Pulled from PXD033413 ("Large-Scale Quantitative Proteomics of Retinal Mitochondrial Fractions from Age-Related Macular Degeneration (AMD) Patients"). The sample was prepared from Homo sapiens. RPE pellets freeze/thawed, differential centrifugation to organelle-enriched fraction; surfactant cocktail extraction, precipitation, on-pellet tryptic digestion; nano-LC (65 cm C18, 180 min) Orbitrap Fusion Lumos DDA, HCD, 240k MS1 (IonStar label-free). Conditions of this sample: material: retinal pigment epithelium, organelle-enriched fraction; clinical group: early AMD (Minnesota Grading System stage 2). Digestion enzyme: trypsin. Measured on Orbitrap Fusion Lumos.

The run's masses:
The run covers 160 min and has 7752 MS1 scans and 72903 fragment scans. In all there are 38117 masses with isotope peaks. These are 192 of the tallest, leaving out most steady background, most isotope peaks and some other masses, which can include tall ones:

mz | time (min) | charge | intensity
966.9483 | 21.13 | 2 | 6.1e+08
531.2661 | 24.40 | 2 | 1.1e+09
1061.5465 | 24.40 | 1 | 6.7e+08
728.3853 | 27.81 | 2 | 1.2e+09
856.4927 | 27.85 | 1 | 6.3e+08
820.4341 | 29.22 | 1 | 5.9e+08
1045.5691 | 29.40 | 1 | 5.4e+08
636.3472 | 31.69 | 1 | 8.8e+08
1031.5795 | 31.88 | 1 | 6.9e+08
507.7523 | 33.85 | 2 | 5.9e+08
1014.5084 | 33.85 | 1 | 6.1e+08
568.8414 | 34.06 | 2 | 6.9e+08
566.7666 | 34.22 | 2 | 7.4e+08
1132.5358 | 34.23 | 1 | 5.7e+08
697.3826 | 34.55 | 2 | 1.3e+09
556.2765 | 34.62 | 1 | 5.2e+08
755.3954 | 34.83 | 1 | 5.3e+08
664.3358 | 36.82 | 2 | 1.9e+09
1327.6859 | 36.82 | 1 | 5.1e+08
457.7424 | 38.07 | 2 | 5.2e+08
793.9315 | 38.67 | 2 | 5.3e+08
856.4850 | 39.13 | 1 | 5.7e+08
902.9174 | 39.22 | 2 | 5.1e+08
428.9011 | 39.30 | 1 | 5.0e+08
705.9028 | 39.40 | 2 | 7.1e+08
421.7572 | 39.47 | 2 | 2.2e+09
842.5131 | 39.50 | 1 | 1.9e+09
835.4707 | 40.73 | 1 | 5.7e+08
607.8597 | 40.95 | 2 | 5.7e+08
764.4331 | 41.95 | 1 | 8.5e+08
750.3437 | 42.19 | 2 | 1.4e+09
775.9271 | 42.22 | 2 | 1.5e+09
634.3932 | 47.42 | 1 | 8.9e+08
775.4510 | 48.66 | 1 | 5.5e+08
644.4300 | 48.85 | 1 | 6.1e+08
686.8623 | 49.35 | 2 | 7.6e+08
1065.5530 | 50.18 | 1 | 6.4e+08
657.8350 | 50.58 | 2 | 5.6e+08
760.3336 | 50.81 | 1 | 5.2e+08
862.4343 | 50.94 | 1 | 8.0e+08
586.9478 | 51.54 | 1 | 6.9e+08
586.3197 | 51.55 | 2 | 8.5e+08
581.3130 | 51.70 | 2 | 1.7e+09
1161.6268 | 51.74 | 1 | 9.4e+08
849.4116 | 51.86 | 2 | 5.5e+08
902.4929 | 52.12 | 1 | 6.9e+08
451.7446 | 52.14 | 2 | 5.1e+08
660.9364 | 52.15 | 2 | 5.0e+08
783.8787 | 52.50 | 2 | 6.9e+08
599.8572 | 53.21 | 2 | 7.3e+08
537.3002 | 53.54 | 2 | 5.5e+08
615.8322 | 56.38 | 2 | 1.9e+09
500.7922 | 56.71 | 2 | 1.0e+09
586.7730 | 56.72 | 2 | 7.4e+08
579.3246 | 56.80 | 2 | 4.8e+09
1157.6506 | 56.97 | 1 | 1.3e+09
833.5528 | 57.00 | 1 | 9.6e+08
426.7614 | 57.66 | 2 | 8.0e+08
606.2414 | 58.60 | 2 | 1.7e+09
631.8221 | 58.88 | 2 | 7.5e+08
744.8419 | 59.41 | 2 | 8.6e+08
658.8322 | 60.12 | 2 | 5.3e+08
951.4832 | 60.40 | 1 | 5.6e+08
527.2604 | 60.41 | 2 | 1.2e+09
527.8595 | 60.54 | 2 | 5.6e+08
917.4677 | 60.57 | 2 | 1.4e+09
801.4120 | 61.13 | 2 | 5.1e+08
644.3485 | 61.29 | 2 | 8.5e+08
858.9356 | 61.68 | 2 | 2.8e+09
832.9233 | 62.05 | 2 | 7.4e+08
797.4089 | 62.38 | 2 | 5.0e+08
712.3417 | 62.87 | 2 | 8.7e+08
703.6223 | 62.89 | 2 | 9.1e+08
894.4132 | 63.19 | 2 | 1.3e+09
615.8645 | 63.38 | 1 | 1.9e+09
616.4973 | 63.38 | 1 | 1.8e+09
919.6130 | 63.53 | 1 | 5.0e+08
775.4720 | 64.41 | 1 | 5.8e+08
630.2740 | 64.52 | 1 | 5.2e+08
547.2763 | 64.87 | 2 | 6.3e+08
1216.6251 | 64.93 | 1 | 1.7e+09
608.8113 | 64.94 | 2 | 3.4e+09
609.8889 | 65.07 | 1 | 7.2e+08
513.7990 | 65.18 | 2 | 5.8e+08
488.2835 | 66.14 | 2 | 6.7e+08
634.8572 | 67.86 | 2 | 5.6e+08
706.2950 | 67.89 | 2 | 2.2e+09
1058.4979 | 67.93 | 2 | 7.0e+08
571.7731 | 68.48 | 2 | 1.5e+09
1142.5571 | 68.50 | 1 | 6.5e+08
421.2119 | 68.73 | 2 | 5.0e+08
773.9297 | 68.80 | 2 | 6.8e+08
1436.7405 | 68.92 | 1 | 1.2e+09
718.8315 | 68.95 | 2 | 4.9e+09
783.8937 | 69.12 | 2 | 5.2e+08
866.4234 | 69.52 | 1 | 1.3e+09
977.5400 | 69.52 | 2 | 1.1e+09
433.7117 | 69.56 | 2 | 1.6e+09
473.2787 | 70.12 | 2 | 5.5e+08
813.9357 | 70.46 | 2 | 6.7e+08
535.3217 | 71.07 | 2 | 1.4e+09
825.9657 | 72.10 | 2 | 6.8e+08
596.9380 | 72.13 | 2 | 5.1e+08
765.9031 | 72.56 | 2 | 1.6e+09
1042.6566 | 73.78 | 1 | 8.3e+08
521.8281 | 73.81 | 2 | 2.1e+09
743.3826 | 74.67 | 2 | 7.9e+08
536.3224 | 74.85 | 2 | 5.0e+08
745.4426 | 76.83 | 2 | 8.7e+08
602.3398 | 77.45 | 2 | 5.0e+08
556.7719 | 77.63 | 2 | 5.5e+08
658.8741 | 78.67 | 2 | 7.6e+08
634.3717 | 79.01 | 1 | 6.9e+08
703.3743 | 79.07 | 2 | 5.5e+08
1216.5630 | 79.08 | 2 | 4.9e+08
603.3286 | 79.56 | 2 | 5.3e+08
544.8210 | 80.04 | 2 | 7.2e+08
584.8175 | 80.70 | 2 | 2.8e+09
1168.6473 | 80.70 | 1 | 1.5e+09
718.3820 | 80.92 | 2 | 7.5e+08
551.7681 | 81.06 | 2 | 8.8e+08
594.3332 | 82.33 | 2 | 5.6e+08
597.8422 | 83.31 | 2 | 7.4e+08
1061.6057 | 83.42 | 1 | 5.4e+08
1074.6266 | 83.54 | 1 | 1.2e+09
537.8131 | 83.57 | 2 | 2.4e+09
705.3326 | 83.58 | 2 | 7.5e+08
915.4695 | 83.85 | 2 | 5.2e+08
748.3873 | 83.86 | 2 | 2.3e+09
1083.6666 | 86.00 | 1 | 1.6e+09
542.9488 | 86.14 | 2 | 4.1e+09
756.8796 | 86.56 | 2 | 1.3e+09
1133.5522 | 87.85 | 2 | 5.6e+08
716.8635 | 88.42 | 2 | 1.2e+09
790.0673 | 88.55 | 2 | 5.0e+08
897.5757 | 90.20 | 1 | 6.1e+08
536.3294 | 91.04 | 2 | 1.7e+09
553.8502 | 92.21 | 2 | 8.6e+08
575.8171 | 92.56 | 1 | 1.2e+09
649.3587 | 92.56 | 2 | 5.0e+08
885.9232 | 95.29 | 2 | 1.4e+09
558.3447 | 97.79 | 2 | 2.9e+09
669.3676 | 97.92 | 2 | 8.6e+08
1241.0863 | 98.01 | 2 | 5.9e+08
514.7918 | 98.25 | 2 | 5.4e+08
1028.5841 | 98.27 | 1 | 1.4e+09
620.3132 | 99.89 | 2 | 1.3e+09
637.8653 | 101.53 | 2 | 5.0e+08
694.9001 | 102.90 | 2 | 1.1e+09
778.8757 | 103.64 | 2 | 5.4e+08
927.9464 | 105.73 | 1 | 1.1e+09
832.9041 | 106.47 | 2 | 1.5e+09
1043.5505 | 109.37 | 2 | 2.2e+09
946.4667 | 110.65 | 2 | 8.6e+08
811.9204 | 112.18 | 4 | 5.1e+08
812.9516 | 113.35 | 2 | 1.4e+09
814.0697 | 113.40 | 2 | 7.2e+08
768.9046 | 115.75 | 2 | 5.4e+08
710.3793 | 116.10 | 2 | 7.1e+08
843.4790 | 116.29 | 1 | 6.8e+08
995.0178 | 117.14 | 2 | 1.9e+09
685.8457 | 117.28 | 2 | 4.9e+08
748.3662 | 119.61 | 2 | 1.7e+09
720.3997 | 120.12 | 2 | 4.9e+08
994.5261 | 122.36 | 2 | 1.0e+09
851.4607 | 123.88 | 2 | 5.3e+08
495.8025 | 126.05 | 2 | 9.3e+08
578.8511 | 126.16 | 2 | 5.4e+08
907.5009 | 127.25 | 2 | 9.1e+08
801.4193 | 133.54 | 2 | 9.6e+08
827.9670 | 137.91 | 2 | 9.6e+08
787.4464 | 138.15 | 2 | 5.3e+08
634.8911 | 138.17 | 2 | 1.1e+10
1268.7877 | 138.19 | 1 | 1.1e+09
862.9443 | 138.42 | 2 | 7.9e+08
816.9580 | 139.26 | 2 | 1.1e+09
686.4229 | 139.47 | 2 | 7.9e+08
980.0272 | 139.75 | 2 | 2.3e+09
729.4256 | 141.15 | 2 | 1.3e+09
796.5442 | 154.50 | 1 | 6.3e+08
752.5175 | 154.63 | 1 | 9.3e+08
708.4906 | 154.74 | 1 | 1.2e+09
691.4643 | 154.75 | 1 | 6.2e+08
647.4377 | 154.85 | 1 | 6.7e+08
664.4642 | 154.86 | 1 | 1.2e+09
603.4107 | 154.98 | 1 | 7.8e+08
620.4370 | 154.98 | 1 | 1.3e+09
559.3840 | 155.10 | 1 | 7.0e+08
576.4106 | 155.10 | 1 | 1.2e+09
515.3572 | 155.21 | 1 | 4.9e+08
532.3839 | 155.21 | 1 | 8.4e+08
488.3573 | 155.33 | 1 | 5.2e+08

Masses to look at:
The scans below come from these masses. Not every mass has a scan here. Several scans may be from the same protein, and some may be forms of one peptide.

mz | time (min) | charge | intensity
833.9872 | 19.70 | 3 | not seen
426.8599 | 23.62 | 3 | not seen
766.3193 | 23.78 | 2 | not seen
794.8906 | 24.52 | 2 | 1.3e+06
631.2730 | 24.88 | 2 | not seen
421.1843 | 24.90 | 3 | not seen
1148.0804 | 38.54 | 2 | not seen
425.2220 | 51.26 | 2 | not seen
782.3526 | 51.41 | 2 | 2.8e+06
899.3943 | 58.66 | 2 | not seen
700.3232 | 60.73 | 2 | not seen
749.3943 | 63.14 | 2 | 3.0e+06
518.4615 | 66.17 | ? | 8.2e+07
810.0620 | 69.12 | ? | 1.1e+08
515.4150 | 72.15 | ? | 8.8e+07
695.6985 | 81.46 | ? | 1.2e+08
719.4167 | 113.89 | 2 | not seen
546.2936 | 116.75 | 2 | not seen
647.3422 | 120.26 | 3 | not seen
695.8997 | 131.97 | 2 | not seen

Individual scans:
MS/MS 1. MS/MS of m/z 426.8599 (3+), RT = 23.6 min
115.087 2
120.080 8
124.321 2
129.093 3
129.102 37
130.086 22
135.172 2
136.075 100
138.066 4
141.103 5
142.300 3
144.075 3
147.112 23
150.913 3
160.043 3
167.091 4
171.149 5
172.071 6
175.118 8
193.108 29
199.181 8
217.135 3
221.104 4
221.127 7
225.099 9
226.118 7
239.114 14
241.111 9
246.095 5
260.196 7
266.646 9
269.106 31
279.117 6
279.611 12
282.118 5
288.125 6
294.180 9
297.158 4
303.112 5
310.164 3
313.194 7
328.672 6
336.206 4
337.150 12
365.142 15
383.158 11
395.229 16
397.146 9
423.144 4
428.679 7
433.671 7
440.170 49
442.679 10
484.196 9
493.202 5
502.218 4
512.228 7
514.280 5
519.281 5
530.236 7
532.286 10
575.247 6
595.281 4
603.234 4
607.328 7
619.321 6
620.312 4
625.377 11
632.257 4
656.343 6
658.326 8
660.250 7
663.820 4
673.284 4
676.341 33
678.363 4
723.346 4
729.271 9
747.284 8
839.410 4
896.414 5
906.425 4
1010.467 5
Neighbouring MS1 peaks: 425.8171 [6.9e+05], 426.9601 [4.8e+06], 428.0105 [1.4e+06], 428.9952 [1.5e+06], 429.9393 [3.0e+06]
Top candidate: HMNGYGSHTFK
Confidence in the match: 0.99
Other possibilities: -
Protein: Catalase (CAT, P04040)
Peaks accounted for: 120.08: Imm-F; 129.10: y1-18; 130.09: y1-17; 136.08: Imm-Y; 144.08: int. NG-28; 147.11: y1; 172.07: int. NG; 221.10: int. HT-18; 225.10: int. SH; 239.11: int. HT; 241.11: a2; 266.65: y4^2; 269.11: b2; 282.12: int. GSH; 294.18: y2; 303.11: int. MNG; 310.16: y5^2; 365.14: b3-18; 395.23: y3; 423.14: b4-17; 433.67: b8-18^2; 440.17: b4; 442.68: b8^2; 484.20: b9-18^2; 493.20: b9^2; 514.28: y4-18; 532.29: y4; 603.23: b5; 619.32: y5; 632.26: a6; 658.33: y6-18; 660.25: b6; 676.34: y6; 729.27: b7-18; 747.28: b7; 839.41: y7; 896.41: y8; 1010.47: y9

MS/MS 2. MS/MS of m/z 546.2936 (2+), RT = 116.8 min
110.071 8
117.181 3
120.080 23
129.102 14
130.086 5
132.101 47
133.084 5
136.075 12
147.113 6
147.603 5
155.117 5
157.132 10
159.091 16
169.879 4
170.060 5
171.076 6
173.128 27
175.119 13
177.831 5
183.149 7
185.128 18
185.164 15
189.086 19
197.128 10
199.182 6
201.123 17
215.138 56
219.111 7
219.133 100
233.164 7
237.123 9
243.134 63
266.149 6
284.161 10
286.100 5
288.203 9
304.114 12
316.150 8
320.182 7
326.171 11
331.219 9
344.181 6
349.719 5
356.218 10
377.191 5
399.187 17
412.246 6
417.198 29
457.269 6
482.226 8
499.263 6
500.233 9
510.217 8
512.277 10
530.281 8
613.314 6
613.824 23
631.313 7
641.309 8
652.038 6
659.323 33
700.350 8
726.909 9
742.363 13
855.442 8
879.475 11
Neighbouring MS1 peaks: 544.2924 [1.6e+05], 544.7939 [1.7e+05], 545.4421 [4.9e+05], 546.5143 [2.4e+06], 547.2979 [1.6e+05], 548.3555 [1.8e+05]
Top candidate: IELTSDLTSL
Confidence in the match: 0.99
Other possibilities: -
Protein: Isoform 3 of Matrix-remodeling-associated protein 7 (MXRA7, P84157-3)
Peaks accounted for: 132.10: y1; 171.08: int. TS-18; 189.09: int. TS; 201.12: y2-18; 215.14: a2; 219.13: y2; 243.13: b2; 304.11: int. TSD; 316.15: int. SDL; 320.18: y3; 326.17: int. ELT-18; 344.18: int. ELT; 356.22: b3; 417.20: int. LTSD; 457.27: b4; 530.28: y5-18; 641.31: b6-18; 659.32: b6; 855.44: b8-18

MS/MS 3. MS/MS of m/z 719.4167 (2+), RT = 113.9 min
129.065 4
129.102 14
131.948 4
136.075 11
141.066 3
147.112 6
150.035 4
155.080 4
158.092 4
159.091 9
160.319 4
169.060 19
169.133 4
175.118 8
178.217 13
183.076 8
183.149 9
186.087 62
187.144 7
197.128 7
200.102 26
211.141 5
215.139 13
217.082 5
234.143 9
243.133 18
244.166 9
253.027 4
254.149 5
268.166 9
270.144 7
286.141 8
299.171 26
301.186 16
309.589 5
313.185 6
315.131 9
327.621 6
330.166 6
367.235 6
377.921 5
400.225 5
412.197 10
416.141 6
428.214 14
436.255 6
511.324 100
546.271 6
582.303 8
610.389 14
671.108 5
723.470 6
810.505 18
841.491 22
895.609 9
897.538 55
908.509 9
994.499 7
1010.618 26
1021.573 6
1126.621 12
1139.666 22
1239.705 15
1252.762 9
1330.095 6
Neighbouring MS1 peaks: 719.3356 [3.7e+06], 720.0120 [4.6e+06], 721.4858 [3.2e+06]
Top candidate: GQLEISSLVPLGPK
Confidence in the match: 0.99
Other possibilities: -
Protein: Rho guanine nucleotide exchange factor 10-like protein (ARHGEF10L, Q9HCE6)
Peaks accounted for: 129.10: y1-18; 147.11: y1; 155.08: int. GP; 158.09: a2; 169.06: b2-17; 169.13: int. VP-28; 186.09: b2; 197.13: int. VP; 215.14: int. LE-28; 243.13: int. LE; 244.17: y2; 268.17: int. PLG; 299.17: b3; 301.19: y3; 330.17: int. EIS; 367.24: int. VPLG; 428.21: b4; 511.32: y5; 610.39: y6; 723.47: y7; 810.51: y8; 897.54: y9; 1010.62: y10; 1139.67: y11; 1252.76: y12
Likely interfering peptide: AQLGDLPWQVAIK [z=2] - 200.10: b2; 313.19: b3; 841.49: y7; 1126.62: y10; 1239.71: y11

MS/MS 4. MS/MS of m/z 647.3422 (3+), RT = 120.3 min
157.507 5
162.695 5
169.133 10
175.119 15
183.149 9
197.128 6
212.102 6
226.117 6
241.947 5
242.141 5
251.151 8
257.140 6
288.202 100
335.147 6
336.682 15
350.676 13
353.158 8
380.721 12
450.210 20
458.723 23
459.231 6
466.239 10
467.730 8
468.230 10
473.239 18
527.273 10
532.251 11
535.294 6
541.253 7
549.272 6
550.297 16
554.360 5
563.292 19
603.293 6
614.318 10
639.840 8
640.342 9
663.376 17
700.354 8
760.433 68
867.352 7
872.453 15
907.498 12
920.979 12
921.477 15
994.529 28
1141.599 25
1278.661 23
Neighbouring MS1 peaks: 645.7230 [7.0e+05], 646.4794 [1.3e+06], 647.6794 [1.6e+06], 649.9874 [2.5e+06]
Top candidate: VPGASHIHFSFPLFDIR
Confidence in the match: 0.99
Other possibilities: -
Protein: Kremen protein 1 (KREMEN1, Q96MU8)
Peaks accounted for: 169.13: a2; 175.12: y1; 197.13: b2; 226.12: int. PGA; 251.15: int. HI; 288.20: y2; 353.16: int. GASH; 380.72: y6^2; 450.21: int. PGASH; 473.24: int. PLFD; 549.27: b6; 550.30: y4; 563.29: int. PGASHI; 614.32: y16^3; 639.84: y10^2; 640.34: y10^2 isotope; 663.38: y5; 760.43: y6; 872.45: y15^2; 907.50: y7; 920.98: y16^2; 921.48: y16^2 isotope; 994.53: y8; 1141.60: y9; 1278.66: y10

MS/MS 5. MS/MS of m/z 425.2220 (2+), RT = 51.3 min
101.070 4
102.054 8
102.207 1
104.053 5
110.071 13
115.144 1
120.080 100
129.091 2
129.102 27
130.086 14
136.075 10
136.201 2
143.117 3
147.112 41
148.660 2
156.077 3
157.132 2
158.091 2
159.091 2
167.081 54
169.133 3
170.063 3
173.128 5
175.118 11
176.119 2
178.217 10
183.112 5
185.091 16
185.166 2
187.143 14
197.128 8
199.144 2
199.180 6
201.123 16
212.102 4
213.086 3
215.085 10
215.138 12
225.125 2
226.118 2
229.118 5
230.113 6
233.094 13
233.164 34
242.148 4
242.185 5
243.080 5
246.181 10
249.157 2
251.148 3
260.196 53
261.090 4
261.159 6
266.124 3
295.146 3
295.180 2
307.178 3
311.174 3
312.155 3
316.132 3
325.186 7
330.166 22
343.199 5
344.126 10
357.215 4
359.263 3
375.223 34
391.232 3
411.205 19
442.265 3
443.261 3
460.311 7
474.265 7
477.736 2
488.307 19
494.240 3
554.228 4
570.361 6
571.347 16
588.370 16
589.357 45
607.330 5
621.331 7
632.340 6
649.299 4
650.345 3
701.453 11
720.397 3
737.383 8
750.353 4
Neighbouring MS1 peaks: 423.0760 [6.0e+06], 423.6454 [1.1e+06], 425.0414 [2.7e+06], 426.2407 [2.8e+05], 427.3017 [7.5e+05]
Top candidate: EMTLDLK
Confidence in the match: 0.99
Other possibilities: -
Protein: Transport and Golgi organization protein 1 homolog (MIA3, Q5JRA6)
Peaks accounted for: 102.05: a1; 104.05: Imm-M; 129.10: y1-18; 130.09: y1-17; 147.11: y1; 233.09: a2; 242.19: y2-18; 243.08: b2-18; 260.20: y2; 261.09: b2; 295.18: y5^2; 312.16: int. TLD-18; 330.17: int. TLD; 344.13: b3-18; 357.22: y3-18; 375.22: y3; 488.31: y4; 571.35: y5-18; 589.36: y5; 720.40: y6

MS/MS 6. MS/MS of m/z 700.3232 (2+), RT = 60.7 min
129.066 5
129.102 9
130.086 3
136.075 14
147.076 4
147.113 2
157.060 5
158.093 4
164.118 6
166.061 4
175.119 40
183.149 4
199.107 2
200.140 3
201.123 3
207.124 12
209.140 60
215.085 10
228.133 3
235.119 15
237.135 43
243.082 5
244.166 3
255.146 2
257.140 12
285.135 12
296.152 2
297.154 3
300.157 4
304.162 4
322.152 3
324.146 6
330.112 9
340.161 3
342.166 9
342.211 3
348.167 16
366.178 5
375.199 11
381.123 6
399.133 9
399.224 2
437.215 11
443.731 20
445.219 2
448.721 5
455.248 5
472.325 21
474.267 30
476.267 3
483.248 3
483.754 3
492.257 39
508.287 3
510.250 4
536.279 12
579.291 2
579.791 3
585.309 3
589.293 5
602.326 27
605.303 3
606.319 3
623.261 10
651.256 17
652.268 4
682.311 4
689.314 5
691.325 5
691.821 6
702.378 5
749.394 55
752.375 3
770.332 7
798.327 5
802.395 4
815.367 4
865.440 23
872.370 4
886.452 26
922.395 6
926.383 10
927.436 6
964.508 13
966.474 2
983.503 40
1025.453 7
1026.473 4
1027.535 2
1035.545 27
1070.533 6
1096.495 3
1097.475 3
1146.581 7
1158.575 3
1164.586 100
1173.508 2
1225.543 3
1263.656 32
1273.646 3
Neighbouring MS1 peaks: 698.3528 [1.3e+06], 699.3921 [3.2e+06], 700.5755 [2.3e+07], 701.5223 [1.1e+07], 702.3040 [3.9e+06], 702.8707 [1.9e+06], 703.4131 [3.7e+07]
Top candidate: C[Pyro-carbamidomethyl]VSSPHFQVAER
Confidence in the match: 0.75
Other possibilities: something else, 0.25
Protein: Serine/threonine-protein phosphatase 2A 56 kDa regulatory subunit delta isoform (PPP2R5D, Q14738) (or a close relative), if the peptide is right
Peaks accounted for: 158.09: y1-17; 175.12: y1; 215.09: a2; 243.08: b2; 300.16: int. VAE; 304.16: y2; 322.15: int. SPH; 330.11: b3; 375.20: y3; 399.13: b4-18; 443.73: y7^2; 474.27: y4; 483.25: y8-18^2; 483.75: y8-18^2 isotope; 492.26: y8^2; 510.25: int. PHFQ; 579.29: y10^2; 579.79: y10^2 isotope; 602.33: y5; 623.26: a6; 651.26: b6; 691.33: prec-18^2; 691.82: prec-18^2 isotope; 749.39: y6; 770.33: a7; 798.33: b7; 886.45: y7; 926.38: b8; 966.47: y8-17; 983.50: y8; 1025.45: b9; 1070.53: y9; 1096.50: b10

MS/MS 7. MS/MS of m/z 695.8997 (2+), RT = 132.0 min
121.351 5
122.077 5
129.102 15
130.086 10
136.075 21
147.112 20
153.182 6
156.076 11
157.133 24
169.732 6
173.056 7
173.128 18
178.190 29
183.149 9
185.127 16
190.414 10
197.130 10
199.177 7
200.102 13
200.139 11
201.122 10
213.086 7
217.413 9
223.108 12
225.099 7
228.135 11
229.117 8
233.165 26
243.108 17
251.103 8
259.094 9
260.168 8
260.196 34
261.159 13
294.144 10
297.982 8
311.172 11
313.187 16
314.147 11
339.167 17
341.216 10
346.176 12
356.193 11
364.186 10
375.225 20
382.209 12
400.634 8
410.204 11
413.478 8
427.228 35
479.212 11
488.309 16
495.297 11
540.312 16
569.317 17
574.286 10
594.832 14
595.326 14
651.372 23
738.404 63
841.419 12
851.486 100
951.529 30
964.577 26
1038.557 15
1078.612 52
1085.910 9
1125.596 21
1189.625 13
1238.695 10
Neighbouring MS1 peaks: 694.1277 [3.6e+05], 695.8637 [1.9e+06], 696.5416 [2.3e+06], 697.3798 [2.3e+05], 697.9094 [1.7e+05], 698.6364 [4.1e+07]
Top candidate: LAQNILSYLDLK
Confidence in the match: 0.99
Other possibilities: -
Protein: BAG family molecular chaperone regulator 5 (BAG5, Q9UL15)
Peaks accounted for: 129.10: y1-18; 130.09: y1-17; 136.08: Imm-Y; 147.11: y1; 157.13: a2; 173.13: int. LS-28; 185.13: b2; 200.10: int. AQ; 200.14: int. NI-28; 201.12: int. LS; 223.11: int. SY-28; 228.14: int. NI; 229.12: int. LD; 243.11: int. QN; 251.10: int. SY; 260.20: y2; 313.19: b3; 314.15: int. AQN; 341.22: int. NIL; 346.18: int. LSY-18; 356.19: int. QNI; 364.19: int. LSY; 375.23: y3; 410.20: b4-17; 427.23: b4; 479.21: int. SYLD; 488.31: y4; 540.31: b5; 594.83: y10-18^2; 595.33: y10-17^2; 651.37: y5; 738.40: y6; 851.49: y7; 964.58: y8; 1078.61: y9

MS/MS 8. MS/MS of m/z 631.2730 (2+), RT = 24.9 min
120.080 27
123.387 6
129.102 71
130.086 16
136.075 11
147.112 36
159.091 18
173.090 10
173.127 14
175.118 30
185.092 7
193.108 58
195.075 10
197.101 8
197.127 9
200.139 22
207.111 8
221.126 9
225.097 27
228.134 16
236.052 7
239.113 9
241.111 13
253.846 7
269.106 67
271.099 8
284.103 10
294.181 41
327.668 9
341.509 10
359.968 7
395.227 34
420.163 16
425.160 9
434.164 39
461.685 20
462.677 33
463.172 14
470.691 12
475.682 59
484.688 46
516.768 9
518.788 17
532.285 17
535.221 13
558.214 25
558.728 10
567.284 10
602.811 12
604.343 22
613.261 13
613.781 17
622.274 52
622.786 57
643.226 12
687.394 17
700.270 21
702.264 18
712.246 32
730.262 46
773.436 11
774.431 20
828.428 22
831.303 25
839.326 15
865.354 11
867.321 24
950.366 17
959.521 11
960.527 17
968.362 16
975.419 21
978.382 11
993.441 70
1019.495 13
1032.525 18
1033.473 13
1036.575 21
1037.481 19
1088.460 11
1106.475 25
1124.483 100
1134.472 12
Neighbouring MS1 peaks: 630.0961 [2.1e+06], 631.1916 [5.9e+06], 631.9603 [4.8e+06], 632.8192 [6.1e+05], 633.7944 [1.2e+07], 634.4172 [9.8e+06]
Against scan 1, the neutral mass is about 17.03 Da lighter. Recurring here: scan 1's b2, y1, y2, y3 and y4. Moved by the same mass, divided by the ion's charge: that scan's b6 to 643.23, b7 to 730.26, b8^2 to 434.16, b9^2 to 484.69, y9 to 993.44.
Top candidate: HMN[Ammonia-loss]GYGSHTFK
Confidence in the match: 0.70
Other possibilities: something else, 0.30
Protein: Catalase (CAT, P04040), if the peptide is right
Peaks accounted for: 120.08: Imm-F; 129.10: y1-18; 130.09: y1-17; 136.08: Imm-Y; 147.11: y1; 197.10: int. SH-28; 225.10: int. SH; 239.11: int. HT; 241.11: a2; 269.11: b2; 294.18: y2; 395.23: y3; 425.16: b8-18^2; 434.16: b8^2; 475.68: b9-18^2; 484.69: b9^2; 532.29: y4; 558.21: b10^2; 622.27: prec-18^2; 643.23: b6; 702.26: a7; 712.25: b7-18; 730.26: b7; 839.33: a8; 867.32: b8; 950.37: b9-18; 968.36: b9; 975.42: y9-18; 993.44: y9; 1106.48: y10-18; 1124.48: y10

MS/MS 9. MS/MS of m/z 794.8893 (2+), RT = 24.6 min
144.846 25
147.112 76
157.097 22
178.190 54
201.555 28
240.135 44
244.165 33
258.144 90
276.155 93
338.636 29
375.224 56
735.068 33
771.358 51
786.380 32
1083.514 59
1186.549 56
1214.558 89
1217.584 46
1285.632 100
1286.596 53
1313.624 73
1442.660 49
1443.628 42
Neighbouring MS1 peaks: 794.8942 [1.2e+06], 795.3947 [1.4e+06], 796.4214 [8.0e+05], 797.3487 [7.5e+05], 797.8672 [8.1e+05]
Top candidate: GVNTGGREPNTMVEK
Confidence in the match: 0.90
Other possibilities: -
Protein: Transport and Golgi organization protein 1 homolog (MIA3, Q5JRA6)
Peaks accounted for: 147.11: y1; 157.10: b2; 258.14: y2-18; 276.16: y2; 375.22: y3; 786.38: prec-17^2; 1083.51: b11; 1214.56: b12; 1217.58: y11; 1285.63: a13; 1313.62: b13; 1442.66: b14

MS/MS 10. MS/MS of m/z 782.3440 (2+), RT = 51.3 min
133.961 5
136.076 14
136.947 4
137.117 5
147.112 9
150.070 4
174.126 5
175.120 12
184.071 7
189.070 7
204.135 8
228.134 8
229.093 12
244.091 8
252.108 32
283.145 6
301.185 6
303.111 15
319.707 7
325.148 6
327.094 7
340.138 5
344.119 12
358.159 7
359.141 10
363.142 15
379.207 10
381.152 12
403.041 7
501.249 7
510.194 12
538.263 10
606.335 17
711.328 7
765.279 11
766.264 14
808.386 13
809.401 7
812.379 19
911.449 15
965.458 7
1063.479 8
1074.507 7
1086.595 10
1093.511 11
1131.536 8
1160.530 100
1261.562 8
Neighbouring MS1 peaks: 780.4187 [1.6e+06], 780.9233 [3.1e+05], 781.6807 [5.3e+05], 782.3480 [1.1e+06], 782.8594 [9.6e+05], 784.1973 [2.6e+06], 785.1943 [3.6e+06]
Top candidate: MGNTPD[Dehydrated]SASDNLGFR
Confidence in the match: 0.65
Other possibilities: MGNTPDS[Dehydrated]ASDNLGFR, 0.20; something else, 0.15
Protein: Inactive C-alpha-formylglycine-generating enzyme 2 (SUMF2, Q8NBJ7)
Peaks accounted for under the best match: 175.12: y1; 189.07: b2; 303.11: b3; 379.21: y3; 606.34: y5; 808.39: y7; 1063.48: y10; 1160.53: y11; 1261.56: y12

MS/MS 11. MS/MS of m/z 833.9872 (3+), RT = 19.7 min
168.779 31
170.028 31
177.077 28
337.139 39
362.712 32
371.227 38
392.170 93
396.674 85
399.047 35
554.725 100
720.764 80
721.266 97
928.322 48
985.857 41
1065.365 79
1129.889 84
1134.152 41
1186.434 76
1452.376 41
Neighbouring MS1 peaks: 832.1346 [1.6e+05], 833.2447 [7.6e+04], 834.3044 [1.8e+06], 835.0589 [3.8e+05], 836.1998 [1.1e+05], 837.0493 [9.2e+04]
Top candidate: KLEC[Carbamidomethyl]NGENDC[Carbamidomethyl]GDNSDERDC[Carbamidomethyl]GR
Confidence in the match: 0.90
Other possibilities: -
Protein: Complement component C6 (C6, P13671)
Peaks accounted for: 371.23: b3; 392.17: y3; 396.67: y6^2; 554.73: y9^2; 720.76: y12^2; 721.27: y12^2 isotope; 928.32: y16^2; 1065.37: y18^2; 1129.89: y19^2; 1186.43: y20^2

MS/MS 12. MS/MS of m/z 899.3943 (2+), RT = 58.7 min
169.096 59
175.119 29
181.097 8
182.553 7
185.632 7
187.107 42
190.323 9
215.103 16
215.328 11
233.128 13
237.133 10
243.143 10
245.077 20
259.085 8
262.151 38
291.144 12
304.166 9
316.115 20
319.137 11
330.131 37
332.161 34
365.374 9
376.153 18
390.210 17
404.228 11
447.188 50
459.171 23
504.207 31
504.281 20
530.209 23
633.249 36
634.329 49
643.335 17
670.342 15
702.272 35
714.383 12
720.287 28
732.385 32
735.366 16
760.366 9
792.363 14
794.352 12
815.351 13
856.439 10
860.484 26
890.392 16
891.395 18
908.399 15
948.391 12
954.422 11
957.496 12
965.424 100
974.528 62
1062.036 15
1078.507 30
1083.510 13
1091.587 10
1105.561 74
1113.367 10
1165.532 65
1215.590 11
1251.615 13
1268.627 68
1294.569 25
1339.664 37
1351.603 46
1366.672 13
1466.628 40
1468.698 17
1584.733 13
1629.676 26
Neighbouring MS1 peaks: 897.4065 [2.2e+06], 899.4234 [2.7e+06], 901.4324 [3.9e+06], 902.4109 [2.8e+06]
Top candidate: unassigned
Some peaks fit a peptide that may have been co-isolated: DVDEAYMNKVELESR [z=2] - 175.12: y1; 215.10: b2; 262.15: y2; 330.13: b3; 459.17: b4; 504.28: y4; 530.21: b5; 732.39: y6; 860.48: y7; 974.53: y8; 1105.56: y9; 1268.63: y10; 1294.57: b11; 1339.66: y11

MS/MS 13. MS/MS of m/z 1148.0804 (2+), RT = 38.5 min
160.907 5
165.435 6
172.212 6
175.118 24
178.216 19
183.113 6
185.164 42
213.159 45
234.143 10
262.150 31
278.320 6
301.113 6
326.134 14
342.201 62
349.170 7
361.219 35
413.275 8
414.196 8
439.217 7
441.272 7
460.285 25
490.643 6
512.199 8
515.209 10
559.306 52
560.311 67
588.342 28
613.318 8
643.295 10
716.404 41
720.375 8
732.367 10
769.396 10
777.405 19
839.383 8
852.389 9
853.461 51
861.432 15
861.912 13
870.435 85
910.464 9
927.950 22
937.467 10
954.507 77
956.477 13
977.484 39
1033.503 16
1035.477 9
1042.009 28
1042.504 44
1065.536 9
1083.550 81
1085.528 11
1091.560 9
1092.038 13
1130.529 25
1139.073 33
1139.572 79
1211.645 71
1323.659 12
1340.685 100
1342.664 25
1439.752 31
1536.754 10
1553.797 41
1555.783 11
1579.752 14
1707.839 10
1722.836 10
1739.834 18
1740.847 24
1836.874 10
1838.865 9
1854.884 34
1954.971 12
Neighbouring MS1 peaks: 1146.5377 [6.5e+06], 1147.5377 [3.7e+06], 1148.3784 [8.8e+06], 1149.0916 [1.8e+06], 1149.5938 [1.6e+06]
Top candidate: LVEVN[Deamidated]GENVEKETHQQVVSR
Confidence in the match: 0.99
Other possibilities: -
Protein: Na(+)/H(+) exchange regulatory cofactor NHE-RF1 (NHERF1, O14745)
Peaks accounted for: 175.12: y1; 185.16: a2; 213.16: b2; 262.15: y2; 301.11: int. GEN; 342.20: b3; 361.22: y3; 413.28: a4; 441.27: b4; 460.29: y4; 588.34: y5; 613.32: b6; 716.40: y6; 720.38: y12^2; 777.41: y13^2; 839.38: b8-17; 853.46: y7; 861.43: y15-18^2; 861.91: y15-17^2; 870.44: y15^2; 927.95: y16^2; 937.47: b9-18; 954.51: y8; 977.48: y17^2; 1033.50: y18-17^2; 1042.01: y18^2; 1042.50: y18^2 isotope; 1065.54: y9-18; 1083.55: y9; 1139.07: prec-18^2; 1139.57: prec-17^2; 1211.65: y10; 1340.69: y11; 1439.75: y12; 1536.75: y13-17; 1553.80: y13; 1579.75: b14; 1722.84: y15-17; 1836.87: y16-18; 1854.88: y16

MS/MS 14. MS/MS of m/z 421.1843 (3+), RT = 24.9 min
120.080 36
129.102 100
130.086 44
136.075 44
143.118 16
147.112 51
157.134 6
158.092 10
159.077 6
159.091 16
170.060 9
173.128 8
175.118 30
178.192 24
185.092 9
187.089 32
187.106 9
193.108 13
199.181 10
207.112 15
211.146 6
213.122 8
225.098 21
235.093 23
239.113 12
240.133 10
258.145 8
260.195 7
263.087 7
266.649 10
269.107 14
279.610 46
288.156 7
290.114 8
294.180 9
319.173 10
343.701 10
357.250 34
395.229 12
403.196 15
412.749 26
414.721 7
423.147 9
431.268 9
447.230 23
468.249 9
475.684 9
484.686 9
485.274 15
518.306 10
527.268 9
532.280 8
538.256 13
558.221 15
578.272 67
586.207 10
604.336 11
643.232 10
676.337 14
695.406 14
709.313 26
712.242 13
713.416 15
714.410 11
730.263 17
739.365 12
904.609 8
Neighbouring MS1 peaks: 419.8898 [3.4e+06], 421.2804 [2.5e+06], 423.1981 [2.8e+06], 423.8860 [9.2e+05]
Against scan 1, the neutral mass is about 17.03 Da lighter. Recurring here: that scan's b2, y1, y2, y3, y4, y4^2 and y6. Moved by the same mass, divided by the ion's charge: scan 1's b4 to 423.15, b5 to 586.21, b6 to 643.23, b7 to 730.26, b9^2 to 484.69.
Top candidate: HMN[Ammonia-loss]GYGSHTFK
Confidence in the match: 0.70
Other possibilities: something else, 0.30
Protein: Catalase (CAT, P04040), if the peptide is right
Peaks accounted for: 120.08: Imm-F; 129.10: y1-18; 130.09: y1-17; 136.08: Imm-Y; 147.11: y1; 266.65: y4^2; 269.11: b2; 294.18: y2; 395.23: y3; 423.15: b4; 475.68: b9-18^2; 484.69: b9^2; 532.28: y4; 558.22: b10^2; 586.21: b5; 643.23: b6; 676.34: y6; 712.24: b7-18; 730.26: b7

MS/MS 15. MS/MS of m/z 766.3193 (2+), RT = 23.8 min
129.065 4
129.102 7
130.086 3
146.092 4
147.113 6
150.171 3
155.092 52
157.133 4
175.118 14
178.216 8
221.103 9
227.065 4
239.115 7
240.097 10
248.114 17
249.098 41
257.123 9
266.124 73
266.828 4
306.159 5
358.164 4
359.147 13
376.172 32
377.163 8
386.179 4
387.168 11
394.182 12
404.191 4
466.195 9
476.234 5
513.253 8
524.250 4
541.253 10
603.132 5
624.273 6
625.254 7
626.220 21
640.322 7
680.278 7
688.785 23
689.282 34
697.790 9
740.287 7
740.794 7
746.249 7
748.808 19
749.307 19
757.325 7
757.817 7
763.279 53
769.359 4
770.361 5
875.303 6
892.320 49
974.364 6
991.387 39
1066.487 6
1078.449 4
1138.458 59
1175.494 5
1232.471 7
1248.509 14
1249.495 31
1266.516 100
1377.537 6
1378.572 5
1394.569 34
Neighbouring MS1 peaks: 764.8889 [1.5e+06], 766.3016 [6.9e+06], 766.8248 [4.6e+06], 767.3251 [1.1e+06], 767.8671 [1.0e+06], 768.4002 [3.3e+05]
Top candidate: HQQFVEHC[Carbamidomethyl]C[Carbamidomethyl]MR
Confidence in the match: 0.99
Other possibilities: -
Protein: Rab effector MyRIP (MYRIP, Q8NFW9)
Peaks accounted for: 175.12: y1; 248.11: b2-18; 249.10: b2-17; 257.12: int. QQ; 266.12: b2; 306.16: y2; 376.17: b3-18; 394.18: b3; 404.19: int. QQF; 513.25: a4; 541.25: b4; 625.25: y9-17^2; 626.22: y4; 640.32: b5; 688.79: y10-18^2; 689.28: y10-17^2; 697.79: y10^2; 746.25: y5-17; 763.28: y5; 769.36: b6; 892.32: y6; 974.36: y7-17; 991.39: y7; 1138.46: y8; 1248.51: y9-18; 1249.50: y9-17; 1266.52: y9; 1377.54: y10-17; 1394.57: y10

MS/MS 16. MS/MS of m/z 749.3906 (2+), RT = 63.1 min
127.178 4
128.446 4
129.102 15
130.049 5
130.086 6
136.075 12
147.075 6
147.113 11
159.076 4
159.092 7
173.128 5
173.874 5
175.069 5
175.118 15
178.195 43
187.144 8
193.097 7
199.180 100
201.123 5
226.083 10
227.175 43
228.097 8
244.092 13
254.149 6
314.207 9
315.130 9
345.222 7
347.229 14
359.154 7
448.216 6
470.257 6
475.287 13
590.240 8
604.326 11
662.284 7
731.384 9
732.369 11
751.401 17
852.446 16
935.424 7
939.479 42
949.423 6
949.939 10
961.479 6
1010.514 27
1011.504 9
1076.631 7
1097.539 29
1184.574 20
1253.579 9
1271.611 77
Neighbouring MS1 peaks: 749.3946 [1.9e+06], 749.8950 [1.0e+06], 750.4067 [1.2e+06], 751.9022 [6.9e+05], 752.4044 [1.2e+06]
Top candidate: LLSSSASTFEQSIK
Confidence in the match: 0.99
Other possibilities: -
Protein: Meckelin (TMEM67, Q5HYA8)
Peaks accounted for: 129.10: y1-18; 130.09: y1-17; 147.08: int. SS-28; 147.11: y1; 159.08: int. SA; 173.13: int. LS-28; 175.07: int. SS; 199.18: a2; 201.12: int. LS; 227.18: b2; 314.21: b3; 347.23: y3; 470.26: b5-18; 475.29: y4; 604.33: y5; 751.40: y6; 852.45: y7; 939.48: y8; 1010.51: y9; 1097.54: y10; 1184.57: y11; 1271.61: y12

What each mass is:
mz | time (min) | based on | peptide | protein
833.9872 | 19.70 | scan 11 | KLEC[Carbamidomethyl]NGENDC[Carbamidomethyl]GDNSDERDC[Carbamidomethyl]GR | C6
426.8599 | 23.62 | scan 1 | HMNGYGSHTFK | CAT
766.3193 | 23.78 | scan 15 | HQQFVEHC[Carbamidomethyl]C[Carbamidomethyl]MR | MYRIP
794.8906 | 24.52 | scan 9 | GVNTGGREPNTMVEK | MIA3
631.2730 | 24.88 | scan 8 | HMN[Ammonia-loss]GYGSHTFK (uncertain) | CAT, if the peptide is right
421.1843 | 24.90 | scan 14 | HMN[Ammonia-loss]GYGSHTFK (uncertain) | CAT, if the peptide is right
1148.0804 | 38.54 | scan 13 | LVEVN[Deamidated]GENVEKETHQQVVSR | NHERF1
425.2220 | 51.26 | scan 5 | EMTLDLK | MIA3
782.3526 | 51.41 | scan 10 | MGNTPD[Dehydrated]SASDNLGFR (site uncertain) | SUMF2
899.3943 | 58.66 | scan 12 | unknown | -
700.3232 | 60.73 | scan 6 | C[Pyro-carbamidomethyl]VSSPHFQVAER (uncertain) | PPP2R5D (or a close relative), if the peptide is right
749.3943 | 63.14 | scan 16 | LLSSSASTFEQSIK | TMEM67
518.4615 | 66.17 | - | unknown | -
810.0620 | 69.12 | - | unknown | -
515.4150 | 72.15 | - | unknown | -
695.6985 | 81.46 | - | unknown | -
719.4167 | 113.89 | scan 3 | GQLEISSLVPLGPK | ARHGEF10L
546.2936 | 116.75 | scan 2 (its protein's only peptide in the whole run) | IELTSDLTSL | MXRA7 (rests on one peptide)
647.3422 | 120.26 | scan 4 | VPGASHIHFSFPLFDIR | KREMEN1
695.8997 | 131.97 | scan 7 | LAQNILSYLDLK | BAG5

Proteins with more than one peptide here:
- Scans 5 and 9: 2 peptides of Transport and Golgi organization protein 1 homolog (MIA3, Q5JRA6). These scans cover residues 270-276 and 798-812 of its 1907 residues.